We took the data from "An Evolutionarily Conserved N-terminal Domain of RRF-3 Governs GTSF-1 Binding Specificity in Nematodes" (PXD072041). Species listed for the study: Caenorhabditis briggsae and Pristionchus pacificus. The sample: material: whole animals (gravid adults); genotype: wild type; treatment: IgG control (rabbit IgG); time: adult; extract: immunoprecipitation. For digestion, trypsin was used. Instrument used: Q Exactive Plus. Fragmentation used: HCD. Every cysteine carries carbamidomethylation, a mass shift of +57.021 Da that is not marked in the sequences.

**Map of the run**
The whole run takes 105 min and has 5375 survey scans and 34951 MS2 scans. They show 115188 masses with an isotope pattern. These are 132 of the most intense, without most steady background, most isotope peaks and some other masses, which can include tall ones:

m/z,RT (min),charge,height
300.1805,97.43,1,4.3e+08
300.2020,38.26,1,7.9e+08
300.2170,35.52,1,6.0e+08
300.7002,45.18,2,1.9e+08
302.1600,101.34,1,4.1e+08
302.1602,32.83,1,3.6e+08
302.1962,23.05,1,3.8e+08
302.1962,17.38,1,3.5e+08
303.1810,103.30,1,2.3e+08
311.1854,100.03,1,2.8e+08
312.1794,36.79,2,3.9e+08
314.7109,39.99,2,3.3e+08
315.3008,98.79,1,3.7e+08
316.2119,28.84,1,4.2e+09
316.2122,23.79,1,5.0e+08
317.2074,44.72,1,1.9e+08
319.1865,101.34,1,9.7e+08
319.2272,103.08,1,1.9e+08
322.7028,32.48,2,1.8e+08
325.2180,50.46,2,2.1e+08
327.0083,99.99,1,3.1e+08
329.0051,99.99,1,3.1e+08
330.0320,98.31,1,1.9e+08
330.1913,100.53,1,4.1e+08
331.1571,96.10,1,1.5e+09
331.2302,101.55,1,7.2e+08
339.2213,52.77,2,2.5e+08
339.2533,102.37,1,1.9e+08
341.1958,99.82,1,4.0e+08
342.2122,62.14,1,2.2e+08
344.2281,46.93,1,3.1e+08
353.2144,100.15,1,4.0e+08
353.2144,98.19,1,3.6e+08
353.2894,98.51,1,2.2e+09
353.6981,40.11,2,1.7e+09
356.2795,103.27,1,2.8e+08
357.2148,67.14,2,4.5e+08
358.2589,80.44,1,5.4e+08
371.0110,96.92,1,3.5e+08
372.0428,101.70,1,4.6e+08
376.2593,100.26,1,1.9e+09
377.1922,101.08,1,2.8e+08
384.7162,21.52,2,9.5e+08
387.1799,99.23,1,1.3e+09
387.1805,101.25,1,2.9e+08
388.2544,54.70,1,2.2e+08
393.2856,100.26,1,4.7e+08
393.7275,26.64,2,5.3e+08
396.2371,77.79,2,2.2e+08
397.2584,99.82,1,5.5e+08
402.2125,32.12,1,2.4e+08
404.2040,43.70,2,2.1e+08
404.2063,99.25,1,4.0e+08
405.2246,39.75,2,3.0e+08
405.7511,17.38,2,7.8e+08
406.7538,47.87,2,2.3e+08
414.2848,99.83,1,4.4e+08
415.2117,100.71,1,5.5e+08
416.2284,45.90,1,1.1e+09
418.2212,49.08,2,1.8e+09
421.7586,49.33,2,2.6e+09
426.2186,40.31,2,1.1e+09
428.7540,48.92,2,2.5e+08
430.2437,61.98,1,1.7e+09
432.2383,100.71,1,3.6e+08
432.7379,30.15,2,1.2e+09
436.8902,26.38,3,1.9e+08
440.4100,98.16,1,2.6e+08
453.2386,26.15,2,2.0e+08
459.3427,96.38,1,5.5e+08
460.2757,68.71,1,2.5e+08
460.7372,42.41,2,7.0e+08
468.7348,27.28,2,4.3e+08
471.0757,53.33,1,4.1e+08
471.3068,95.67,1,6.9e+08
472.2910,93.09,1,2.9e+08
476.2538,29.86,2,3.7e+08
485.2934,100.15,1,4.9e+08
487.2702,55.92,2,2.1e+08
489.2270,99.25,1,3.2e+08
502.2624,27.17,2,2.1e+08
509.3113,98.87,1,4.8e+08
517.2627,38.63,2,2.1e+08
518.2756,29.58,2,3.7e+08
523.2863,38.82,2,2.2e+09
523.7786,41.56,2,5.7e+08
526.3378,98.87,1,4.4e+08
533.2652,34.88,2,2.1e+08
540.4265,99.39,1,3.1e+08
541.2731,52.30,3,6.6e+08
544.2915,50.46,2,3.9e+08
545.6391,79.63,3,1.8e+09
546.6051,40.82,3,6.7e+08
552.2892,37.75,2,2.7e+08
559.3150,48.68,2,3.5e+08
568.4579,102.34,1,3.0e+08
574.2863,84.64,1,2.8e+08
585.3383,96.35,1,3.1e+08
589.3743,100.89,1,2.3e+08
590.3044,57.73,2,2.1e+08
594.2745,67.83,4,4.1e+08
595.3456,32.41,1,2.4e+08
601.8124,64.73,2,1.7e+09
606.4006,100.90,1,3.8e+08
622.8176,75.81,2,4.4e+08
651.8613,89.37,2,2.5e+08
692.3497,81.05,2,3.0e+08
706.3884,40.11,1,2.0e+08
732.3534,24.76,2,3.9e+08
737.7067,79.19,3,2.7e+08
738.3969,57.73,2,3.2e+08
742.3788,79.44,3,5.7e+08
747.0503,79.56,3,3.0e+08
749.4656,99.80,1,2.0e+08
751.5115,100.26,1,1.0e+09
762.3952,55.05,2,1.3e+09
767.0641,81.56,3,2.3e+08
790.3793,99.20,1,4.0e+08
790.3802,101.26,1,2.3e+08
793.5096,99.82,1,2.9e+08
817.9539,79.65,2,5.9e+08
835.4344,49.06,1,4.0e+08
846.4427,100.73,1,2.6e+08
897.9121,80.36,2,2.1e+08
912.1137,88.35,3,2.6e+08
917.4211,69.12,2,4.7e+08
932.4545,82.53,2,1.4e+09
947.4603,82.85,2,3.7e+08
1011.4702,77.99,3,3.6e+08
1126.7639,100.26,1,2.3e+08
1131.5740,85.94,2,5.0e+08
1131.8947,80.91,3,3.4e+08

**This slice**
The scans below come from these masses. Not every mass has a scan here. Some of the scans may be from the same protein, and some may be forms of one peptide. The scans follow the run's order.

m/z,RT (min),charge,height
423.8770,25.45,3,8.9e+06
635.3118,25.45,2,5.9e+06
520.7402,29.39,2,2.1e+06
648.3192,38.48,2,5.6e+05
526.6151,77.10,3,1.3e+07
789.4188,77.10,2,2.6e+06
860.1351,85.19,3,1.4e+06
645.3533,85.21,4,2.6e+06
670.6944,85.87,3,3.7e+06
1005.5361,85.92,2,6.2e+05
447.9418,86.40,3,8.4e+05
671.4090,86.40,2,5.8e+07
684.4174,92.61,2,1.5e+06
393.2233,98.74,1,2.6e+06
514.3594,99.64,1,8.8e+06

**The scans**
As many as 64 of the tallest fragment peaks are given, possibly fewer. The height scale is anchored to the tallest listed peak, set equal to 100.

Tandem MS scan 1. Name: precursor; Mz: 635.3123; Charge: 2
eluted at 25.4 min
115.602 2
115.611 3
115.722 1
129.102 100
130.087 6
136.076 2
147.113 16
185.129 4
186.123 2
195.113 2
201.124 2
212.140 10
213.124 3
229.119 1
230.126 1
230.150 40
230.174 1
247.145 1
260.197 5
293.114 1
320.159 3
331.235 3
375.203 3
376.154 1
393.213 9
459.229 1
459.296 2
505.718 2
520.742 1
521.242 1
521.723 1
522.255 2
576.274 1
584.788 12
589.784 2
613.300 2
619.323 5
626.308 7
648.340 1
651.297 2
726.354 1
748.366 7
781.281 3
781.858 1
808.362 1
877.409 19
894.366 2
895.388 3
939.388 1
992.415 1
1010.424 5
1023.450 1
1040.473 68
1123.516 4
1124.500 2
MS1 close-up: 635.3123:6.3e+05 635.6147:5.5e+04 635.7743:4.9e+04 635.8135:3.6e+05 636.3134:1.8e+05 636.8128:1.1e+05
Assignments:
y1 +K 147.113
y2 +I 260.197
y3 +A 331.235
y4 +Q 459.296
y5 +C 619.323
y6 +E 748.366
y7 +E 877.409
y8 +Y 1040.473
y8^2 520.742
y9^2 +K 584.788
b2 +TK 230.150
b3 +Y 393.213
b4 +E 522.255
b5 +E 651.297
b7 +CQ 939.388
b8 +A 1010.424
b8^2 505.718
b9 +I 1123.516
y1-18 129.102
y1-17 130.087
y8-17 1023.450
y9-17^2 576.274
b2-18 212.140
b2-17 213.124
b3-18 375.203
b8-18 992.415
prec-18^2 626.308
int. AI 185.129
int. YE 293.114
imm Y 136.076
y8^2 13C 521.242
Assignment: TKYEECQAIK (very strong)

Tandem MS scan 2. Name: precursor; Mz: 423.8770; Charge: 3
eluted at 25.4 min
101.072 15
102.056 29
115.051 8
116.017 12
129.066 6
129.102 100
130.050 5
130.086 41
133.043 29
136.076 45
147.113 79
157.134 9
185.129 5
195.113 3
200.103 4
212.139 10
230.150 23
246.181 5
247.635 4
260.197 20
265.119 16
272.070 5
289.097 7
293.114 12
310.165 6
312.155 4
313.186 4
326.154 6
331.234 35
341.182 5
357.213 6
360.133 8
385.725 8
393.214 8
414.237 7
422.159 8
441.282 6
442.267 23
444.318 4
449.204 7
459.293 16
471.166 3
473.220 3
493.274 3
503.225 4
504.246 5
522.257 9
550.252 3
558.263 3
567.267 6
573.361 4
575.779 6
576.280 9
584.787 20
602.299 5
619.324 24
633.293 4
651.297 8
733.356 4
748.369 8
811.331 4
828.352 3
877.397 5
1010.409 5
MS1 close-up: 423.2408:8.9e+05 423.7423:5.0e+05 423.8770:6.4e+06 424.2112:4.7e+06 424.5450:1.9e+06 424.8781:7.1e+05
The same neutral mass as scan 1, in a different charge state and at about the same time. Recurring here: that scan's b5, y1, y2, y3, y4, y5, y6 and y9^2.
Assignments:
y1 +K 147.113
y2 +I 260.197
y3 +A 331.234
y4 +Q 459.293
y5 +C 619.324
y5^2 310.165
y6 +E 748.369
y9^2 +KYE 584.787
b2 +TK 230.150
b3 +Y 393.214
b4 +E 522.257
b5 +E 651.297
b5^2 326.154
b6 +C 811.331
y1-18 129.102
y1-17 130.086
y4-18 441.282
y4-17 442.267
y5-17 602.299
y9-18^2 575.779
y9-17^2 576.280
b2-18 212.139
b4-18 504.246
b5-18 633.293
int. AI-28 157.134
int. AI 185.129
int. QA 200.103
int. YE-28 265.119
int. CQ 289.097
int. YE 293.114
int. QAI 313.186
int. CQA 360.133
int. YEE 422.159
int. CQAI 473.220
int. KYEE 550.252
imm Q 101.072
imm E 102.056
imm C(cam) 133.043
imm Y 136.076
Assignment: TKYEECQAIK (very strong)

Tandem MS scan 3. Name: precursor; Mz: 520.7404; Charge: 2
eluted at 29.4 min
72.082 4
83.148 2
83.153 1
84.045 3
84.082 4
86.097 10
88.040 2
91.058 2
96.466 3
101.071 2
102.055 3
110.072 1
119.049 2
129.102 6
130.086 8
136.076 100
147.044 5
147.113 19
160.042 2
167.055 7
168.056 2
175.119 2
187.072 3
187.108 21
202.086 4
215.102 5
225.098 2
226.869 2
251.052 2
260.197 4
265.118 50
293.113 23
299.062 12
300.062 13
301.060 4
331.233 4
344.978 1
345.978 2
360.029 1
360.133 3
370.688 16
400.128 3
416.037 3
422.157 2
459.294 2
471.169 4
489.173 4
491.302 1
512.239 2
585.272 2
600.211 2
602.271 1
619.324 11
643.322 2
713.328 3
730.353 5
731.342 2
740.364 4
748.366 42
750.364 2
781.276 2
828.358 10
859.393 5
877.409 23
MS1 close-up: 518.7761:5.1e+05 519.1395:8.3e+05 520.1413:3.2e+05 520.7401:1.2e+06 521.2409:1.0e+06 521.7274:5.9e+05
Against scan 2, this peptide measures about 229.14 Da lighter. Recurring here: that scan's y1, y2, y3, y4, y5 and y6. Moved by the same mass: scan 2's b4 to 293.113 (b2 here), b5 to 422.157 (b3 here).
Assignments:
y1 +K 147.113
y2 +I 260.197
y3 +A 331.233
y4 +Q 459.294
y5 +C 619.324
y6 +E 748.366
y7 +E 877.409
b2 +YE 293.113
b3 +E 422.157
b6 +CQA 781.276
y1-18 129.102
y1-17 130.086
y6-18 730.353
y6-17 731.342
y7-18 859.393
a2 265.118
int. CQA 360.133
int. ECQA 489.173
imm E-18 84.045
imm K-17 84.082
imm L/I 86.097
imm Q 101.071
imm E 102.055
imm Y 136.076
Assignment: YEECQAIK (very strong)

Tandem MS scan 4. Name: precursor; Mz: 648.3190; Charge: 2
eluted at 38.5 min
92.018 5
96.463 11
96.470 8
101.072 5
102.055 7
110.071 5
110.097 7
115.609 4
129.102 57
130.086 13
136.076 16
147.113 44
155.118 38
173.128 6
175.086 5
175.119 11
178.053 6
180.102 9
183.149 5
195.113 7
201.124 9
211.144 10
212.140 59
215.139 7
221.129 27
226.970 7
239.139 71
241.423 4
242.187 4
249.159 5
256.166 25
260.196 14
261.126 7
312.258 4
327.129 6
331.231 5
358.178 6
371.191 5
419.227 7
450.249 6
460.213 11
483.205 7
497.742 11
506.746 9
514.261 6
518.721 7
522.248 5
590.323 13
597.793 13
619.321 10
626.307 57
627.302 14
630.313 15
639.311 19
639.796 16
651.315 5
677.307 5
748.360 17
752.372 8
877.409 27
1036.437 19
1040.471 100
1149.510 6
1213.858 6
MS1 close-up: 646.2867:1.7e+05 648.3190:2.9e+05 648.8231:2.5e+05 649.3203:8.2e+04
Relative to scan 1, the neutral mass is about 26.01 Da heavier. Recurring here: that scan's y1, y2, y3, y5, y6, y7 and y8. Moved by the same mass, divided by the ion's charge: that scan's b2 to 256.166, b3 to 419.227, b5 to 677.307, b8 to 1036.437, b8^2 to 518.721.
Assignments:
y1 +K 147.113
y2 +I 260.196
y3 +A 331.231
y5 +CQ 619.321
y6 +E 748.360
y7 +E 877.409
y8 +Y 1040.471
b2 +(+26)-TK 256.166
b3 +Y 419.227
b5 +EE 677.307
b7^2 +CQ 483.205
b8 +A 1036.437
b8^2 518.721
b9 +I 1149.510
y1-18 129.102
y1-17 130.086
y2-18 242.187
b2-17 239.139
prec-18^2 639.311
prec-17^2 639.796
imm Q 101.072
imm E 102.055
imm Y 136.076
Assignment: (+26)-TKYEECQAIK (moderate)

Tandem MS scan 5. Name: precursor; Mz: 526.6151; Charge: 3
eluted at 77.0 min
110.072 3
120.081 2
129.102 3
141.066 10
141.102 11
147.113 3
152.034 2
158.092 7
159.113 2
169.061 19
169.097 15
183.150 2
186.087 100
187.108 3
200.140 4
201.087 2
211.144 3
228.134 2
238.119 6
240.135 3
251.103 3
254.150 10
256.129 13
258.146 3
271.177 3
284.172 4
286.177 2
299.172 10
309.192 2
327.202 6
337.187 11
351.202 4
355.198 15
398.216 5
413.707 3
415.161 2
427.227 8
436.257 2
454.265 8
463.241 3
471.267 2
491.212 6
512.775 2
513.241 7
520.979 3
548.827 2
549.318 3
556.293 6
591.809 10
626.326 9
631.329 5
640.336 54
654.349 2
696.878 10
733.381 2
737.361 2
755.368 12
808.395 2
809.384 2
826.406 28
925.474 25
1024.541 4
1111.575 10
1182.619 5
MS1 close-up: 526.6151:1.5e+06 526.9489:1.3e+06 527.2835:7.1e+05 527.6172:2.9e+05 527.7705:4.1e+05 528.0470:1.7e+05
Assignments:
y1 +K 147.113
y2 +H 284.172
y3 +N 398.216
y4 +D 513.241
y5 +I 626.326
y6 +E 755.368
y7 +A 826.406
y7^2 413.707
y8 +V 925.474
y8^2 463.241
y9 +V 1024.541
y9^2 512.775
y10 +S 1111.575
y10^2 556.293
y11 +A 1182.619
y11^2 591.809
y12^2 +P 640.336
y12^3 427.227
y13^2 +L 696.878
b2 +AN 186.087
b3 +L 299.172
y1-18 129.102
y6-18 737.361
y7-18 808.395
y7-17 809.384
y12-18^2 631.329
b2-17 169.061
a2 158.092
a3 271.177
int. PA-28 141.102
int. SV-28 159.113
int. PA 169.097
int. LP-28 183.150
int. SV 187.108
int. NL-28 200.140
int. AE 201.087
int. LP 211.144
int. NL 228.134
int. PAS-18 238.119
int. ASV-18 240.135
int. PAS 256.129
int. ASV 258.146
int. SVV 286.177
int. PASV 355.198
int. PASVV 454.265
imm H 110.072
Assignment: ANLPASVVAEIDNHK (very strong)

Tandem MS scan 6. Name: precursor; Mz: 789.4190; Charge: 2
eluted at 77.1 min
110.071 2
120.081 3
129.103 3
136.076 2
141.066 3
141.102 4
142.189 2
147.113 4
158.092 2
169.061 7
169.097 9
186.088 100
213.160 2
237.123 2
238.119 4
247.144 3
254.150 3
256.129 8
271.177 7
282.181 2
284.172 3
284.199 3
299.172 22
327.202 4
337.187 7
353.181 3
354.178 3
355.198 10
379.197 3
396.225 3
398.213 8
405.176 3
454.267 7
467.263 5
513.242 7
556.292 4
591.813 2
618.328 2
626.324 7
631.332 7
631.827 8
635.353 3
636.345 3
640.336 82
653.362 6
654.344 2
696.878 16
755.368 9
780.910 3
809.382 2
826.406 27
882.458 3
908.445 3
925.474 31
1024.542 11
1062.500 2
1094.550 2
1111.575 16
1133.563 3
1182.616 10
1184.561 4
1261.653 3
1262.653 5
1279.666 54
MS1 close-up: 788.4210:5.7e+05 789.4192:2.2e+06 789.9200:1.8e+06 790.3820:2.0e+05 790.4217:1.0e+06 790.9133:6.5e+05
The same neutral mass as scan 5, at another charge and at about the same time. Recurring here: that scan's y8, y9, y10, y10^2, y11, y11^2, y12^2 and y13^2.
Assignments:
y1 +K 147.113
y2 +H 284.172
y3 +N 398.213
y4 +D 513.242
y5 +I 626.324
y6 +E 755.368
y7 +A 826.406
y8 +V 925.474
y9 +V 1024.542
y10 +S 1111.575
y10^2 556.292
y11 +A 1182.616
y11^2 591.813
y12 +P 1279.666
y12^2 640.336
y13^2 +L 696.878
b2 +AN 186.088
b3 +L 299.172
b4 +P 396.225
b5 +A 467.263
b7 +SV 653.362
y1-18 129.103
y7-17 809.382
y8-17 908.445
y10-17 1094.550
y12-18 1261.653
y12-18^2 631.332
y12-17^2 631.827
b2-17 169.061
b4-17 379.197
b7-18 635.353
a2 158.092
a3 271.177
prec-17^2 780.910
int. PA-28 141.102
int. PA 169.097
int. PAS-18 238.119
int. PAS 256.129
int. LPA 282.181
int. PASV 355.198
int. PASVV 454.267
imm H 110.071
Assignment: ANLPASVVAEIDNHK (very strong)

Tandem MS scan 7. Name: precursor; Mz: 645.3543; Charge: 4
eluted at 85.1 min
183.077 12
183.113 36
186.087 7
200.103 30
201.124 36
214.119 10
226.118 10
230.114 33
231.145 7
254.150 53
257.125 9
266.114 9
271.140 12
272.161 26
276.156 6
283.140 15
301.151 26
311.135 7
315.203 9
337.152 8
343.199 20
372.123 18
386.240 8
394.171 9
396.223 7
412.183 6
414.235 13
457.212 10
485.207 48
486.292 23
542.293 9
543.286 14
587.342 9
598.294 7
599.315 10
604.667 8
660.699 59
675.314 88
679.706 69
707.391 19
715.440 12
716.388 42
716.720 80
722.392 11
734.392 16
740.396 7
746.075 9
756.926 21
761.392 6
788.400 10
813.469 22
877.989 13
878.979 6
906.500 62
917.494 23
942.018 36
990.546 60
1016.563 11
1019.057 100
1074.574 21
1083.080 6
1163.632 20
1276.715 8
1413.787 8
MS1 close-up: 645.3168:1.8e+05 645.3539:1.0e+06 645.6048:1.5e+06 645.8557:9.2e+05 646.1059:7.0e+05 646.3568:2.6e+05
Assignments:
y2 +EK 276.156
y4 +PL 486.292
y5 +T 587.342
y6 +K 715.440
y8 +SD 917.494
y9 +V 1016.563
y10 +F 1163.632
y11 +I 1276.715
y12 +H 1413.787
y12^2 707.391
y13^2 +V 756.926
y14^2 +I 813.469
y15^2 +E 877.989
y16^2 +G 906.500
y16^3 604.667
y17^2 +A 942.018
y18^2 +P 990.546
y18^3 660.699
y19^2 +G 1019.057
y19^3 679.706
y20^2 +Q 1083.080
y20^3 722.392
y21^3 +A 746.075
b2 +LS 201.124
b3 +A 272.161
b4 +A 343.199
b5 +A 414.235
b6 +Q 542.293
b7 +G 599.315
y20-17^2 1074.574
b2-18 183.113
b3-18 254.150
b5-18 396.223
a4 315.203
a5 386.240
int. QG 186.087
int. AQ 200.103
int. AAA 214.119
int. GPA 226.118
int. SAA 230.114
int. AQG 257.125
int. AAQ 271.140
int. QGP 283.140
int. SAAA 301.151
Assignment: LSAAAQGPAGEIVHIFVSDKTPLEK (very strong)

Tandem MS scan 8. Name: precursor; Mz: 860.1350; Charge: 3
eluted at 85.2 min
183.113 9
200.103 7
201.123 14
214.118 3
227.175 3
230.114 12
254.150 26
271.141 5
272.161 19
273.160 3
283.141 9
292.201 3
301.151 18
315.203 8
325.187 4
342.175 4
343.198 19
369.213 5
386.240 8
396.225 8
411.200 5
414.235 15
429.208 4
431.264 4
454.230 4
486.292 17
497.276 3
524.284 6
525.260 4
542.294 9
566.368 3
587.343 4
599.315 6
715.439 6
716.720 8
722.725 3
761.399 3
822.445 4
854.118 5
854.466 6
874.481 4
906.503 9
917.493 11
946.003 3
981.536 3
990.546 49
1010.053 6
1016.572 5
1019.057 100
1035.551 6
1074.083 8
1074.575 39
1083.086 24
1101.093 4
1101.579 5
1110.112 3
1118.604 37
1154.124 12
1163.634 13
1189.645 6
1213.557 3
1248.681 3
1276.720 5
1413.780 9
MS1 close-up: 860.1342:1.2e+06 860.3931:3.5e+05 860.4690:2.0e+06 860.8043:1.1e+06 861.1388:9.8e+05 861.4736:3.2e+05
Same neutral mass as scan 7, at another charge and at about the same time. The peaks in common include scan 7's y9, y10, y11, y12, y16^2, y18^2, y19^2 and y20^2.
Assignments:
y4 486.292
y5 +T 587.343
y6 +K 715.439
y8 +SD 917.493
y9 +V 1016.572
y10 +F 1163.634
y11 +I 1276.720
y12 +H 1413.780
y16^2 906.503
y18^2 +PA 990.546
y19^2 +G 1019.057
y20^2 +Q 1083.086
y21^2 +A 1118.604
y22^2 +A 1154.124
y23^2 +A 1189.645
b2 +LS 201.123
b3 +A 272.161
b4 +A 343.198
b5 +A 414.235
b6 +Q 542.294
b7 +G 599.315
y18-18^2 981.536
y19-18^2 1010.053
y20-18^2 1074.083
y20-17^2 1074.575
b2-18 183.113
b3-18 254.150
b4-18 325.187
b5-18 396.225
b6-18 524.284
b17-18^2 822.445
a4 315.203
a5 386.240
prec-17^3 854.466
int. AQ 200.103
int. AAA 214.118
int. SAA 230.114
int. AAQ 271.141
int. QGP 283.141
int. SAAA 301.151
Assignment: LSAAAQGPAGEIVHIFVSDKTPLEK (very strong)

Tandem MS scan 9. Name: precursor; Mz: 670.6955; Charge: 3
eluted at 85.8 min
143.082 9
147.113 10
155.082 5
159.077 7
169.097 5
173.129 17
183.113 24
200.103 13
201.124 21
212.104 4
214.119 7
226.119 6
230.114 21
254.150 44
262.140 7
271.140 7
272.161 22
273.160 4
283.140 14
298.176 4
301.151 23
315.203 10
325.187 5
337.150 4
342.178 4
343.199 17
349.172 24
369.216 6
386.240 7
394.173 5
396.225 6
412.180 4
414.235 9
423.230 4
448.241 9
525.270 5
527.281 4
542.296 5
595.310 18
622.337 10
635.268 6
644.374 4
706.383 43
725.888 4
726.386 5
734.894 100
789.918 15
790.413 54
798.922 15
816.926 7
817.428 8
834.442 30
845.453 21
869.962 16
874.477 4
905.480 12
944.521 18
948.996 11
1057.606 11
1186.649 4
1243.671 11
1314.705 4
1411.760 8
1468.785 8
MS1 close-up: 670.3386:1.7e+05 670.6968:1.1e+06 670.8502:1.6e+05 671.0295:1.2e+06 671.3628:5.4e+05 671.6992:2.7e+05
Against scan 8, this peptide measures about 568.32 Da lighter. Recurring here: scan 8's b2, b3, b4, b5 and b6. Moved by the same mass, divided by the ion's charge: that scan's y8 to 349.172 (y3 here), y10 to 595.310 (y5 here), y12 to 845.453 (y7 here), y16^2 to 622.337 (y11^2 here), y18^2 to 706.383 (y13^2 here).
Assignments:
y1 +K 147.113
y2 +D 262.140
y3 +S 349.172
y4 +V 448.241
y5 +F 595.310
y7 +HI 845.453
y7^2 423.230
y8 +V 944.521
y9 +I 1057.606
y10 +E 1186.649
y11 +G 1243.671
y11^2 622.337
y12 +A 1314.705
y13 +P 1411.760
y13^2 706.383
y14 +G 1468.785
y14^2 734.894
y15^2 +Q 798.922
y16^2 +A 834.442
y17^2 +A 869.962
y18^2 +A 905.480
y19^2 +S 948.996
b2 +LS 201.124
b3 +A 272.161
b4 +A 343.199
b5 +A 414.235
b6 +Q 542.296
y14-18^2 725.888
y14-17^2 726.386
y15-18^2 789.918
y15-17^2 790.413
b2-18 183.113
b3-18 254.150
b4-18 325.187
b5-18 396.225
b6-17 525.270
a2 173.129
a4 315.203
a5 386.240
int. AA 143.082
int. GP 155.082
int. SA 159.077
int. PA 169.097
int. AQ 200.103
int. SAA-18 212.104
int. AAA 214.119
int. GPA 226.119
int. SAA 230.114
int. AAQ 271.140
int. QGP 283.140
int. SAAA 301.151
int. AAAQ 342.178
Assignment: LSAAAQGPAGEIVHIFVSDK (very strong)

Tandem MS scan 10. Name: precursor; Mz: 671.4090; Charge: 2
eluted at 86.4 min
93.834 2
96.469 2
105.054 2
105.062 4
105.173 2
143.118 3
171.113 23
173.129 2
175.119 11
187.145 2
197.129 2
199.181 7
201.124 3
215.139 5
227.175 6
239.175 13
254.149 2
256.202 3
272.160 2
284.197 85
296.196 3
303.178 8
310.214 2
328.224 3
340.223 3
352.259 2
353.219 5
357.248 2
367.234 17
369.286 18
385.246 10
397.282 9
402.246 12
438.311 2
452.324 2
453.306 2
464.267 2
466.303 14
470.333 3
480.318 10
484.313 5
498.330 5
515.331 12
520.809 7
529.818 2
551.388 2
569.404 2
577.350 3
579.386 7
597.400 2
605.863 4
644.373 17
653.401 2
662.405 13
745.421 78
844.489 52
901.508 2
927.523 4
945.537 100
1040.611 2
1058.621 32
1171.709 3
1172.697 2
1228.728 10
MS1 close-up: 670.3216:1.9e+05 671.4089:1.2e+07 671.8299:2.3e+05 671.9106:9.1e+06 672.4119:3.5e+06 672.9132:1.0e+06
Assignments:
y1 +R 175.119
y2 +Q 303.178
y3 +V 402.246
y4 +I 515.331
y5 +E 644.373
y6 +T 745.421
y7 +V 844.489
y8 +T 945.537
y9 +L 1058.621
y9^2 529.818
y10 +L 1171.709
y11 +G 1228.728
b2 +IG 171.113
b3 +L 284.197
b4 +L 397.282
b5 +T 498.330
b6 +V 597.400
y8-18 927.523
y8-18^2 464.267
y9-18 1040.611
y9-18^2 520.809
y10-18^2 577.350
y11-18^2 605.863
b5-18 480.318
b6-18 579.386
a2 143.118
a3 256.202
a4 369.286
a5 470.333
a6 569.404
prec-18^2 662.405
int. TV-28 173.129
int. LT-28 187.145
int. LT-18 197.129
int. LL-28 199.181
int. TV 201.124
int. LT 215.139
int. LL 227.175
int. LLT-18 310.214
int. LLT 328.224
int. GLLT 385.246
Assignment: IGLLTVTEIVQR (very strong)

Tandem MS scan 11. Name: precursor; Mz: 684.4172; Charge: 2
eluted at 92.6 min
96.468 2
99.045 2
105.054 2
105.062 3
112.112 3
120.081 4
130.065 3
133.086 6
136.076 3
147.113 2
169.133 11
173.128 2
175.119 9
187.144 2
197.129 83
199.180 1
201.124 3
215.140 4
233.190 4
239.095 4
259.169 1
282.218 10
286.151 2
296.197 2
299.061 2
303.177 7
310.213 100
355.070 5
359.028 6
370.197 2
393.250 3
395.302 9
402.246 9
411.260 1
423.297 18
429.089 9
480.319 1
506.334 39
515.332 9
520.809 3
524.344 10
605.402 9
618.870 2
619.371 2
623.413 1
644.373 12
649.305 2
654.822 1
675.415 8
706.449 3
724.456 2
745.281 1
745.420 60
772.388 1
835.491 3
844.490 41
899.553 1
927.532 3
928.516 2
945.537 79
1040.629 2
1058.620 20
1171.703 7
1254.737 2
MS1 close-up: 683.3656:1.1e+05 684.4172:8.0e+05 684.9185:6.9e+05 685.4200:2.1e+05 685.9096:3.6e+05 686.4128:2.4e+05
Against scan 10, the neutral mass is about 26.02 Da heavier. Shared peaks include scan 10's y3, y4, y5, y6, y7, y8, y9 and y10. Shifted by that mass: scan 10's b2 to 197.129, b3 to 310.213, b4 to 423.297, b5 to 524.344, b6 to 623.413.
Assignments:
y1 +R 175.119
y2 +Q 303.177
y3 +V 402.246
y4 +I 515.332
y5 +E 644.373
y6 +T 745.420
y7 +V 844.490
y8 +T 945.537
y9 +L 1058.620
y10 +L 1171.703
b2 +(+26)-IG 197.129
b3 +L 310.213
b4 +L 423.297
b5 +T 524.344
b6 +V 623.413
b7 +T 724.456
y2-17 286.151
y8-18 927.532
y8-17 928.516
y9-18^2 520.809
b5-18 506.334
b6-18 605.402
b7-18 706.449
b8-18 835.491
a1 112.112
a2 169.133
a3 282.218
a4 395.302
prec-18^2 675.415
int. TV-28 173.128
int. LT-28 187.144
int. TV 201.124
int. LT 215.140
Assignment: (+26)-IGLLTVTEIVQR (strong)

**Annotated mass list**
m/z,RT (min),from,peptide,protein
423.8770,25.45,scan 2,TKYEECQAIK,Uncharacterized protein (A0A2A6C6W1)
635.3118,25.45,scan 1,TKYEECQAIK,Uncharacterized protein (A0A2A6C6W1)
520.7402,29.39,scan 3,YEECQAIK,Uncharacterized protein (A0A2A6C6W1)
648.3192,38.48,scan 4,(+26)-TKYEECQAIK (uncertain),"Uncharacterized protein (A0A2A6C6W1), if the peptide is right"
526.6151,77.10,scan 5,ANLPASVVAEIDNHK,Uncharacterized protein (A0A2A6C6W1)
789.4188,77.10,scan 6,ANLPASVVAEIDNHK,Uncharacterized protein (A0A2A6C6W1)
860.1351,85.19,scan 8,LSAAAQGPAGEIVHIFVSDKTPLEK,Uncharacterized protein (A0A2A6C6W1)
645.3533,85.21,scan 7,LSAAAQGPAGEIVHIFVSDKTPLEK,Uncharacterized protein (A0A2A6C6W1)
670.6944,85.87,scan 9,LSAAAQGPAGEIVHIFVSDK,Uncharacterized protein (A0A2A6C6W1)
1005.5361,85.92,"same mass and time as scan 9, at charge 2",LSAAAQGPAGEIVHIFVSDK,Uncharacterized protein (A0A2A6C6W1)
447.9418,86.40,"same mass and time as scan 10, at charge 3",IGLLTVTEIVQR,Uncharacterized protein (A0A2A6C6W1)
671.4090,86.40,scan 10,IGLLTVTEIVQR,Uncharacterized protein (A0A2A6C6W1)
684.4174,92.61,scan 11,(+26)-IGLLTVTEIVQR,Uncharacterized protein (A0A2A6C6W1)
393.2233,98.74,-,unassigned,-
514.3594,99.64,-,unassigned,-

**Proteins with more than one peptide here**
- Scans 1, 2, 3, 5, 6, 7, 8, 9, 10 and 11: 6 peptides of Uncharacterized protein (WBGene00098367, A0A2A6C6W1, Pristionchus pacificus). These scans cover residues 1349-1373, 1380-1391 and 1413-1437 of its 1862 residues. Scan 4 may belong here too.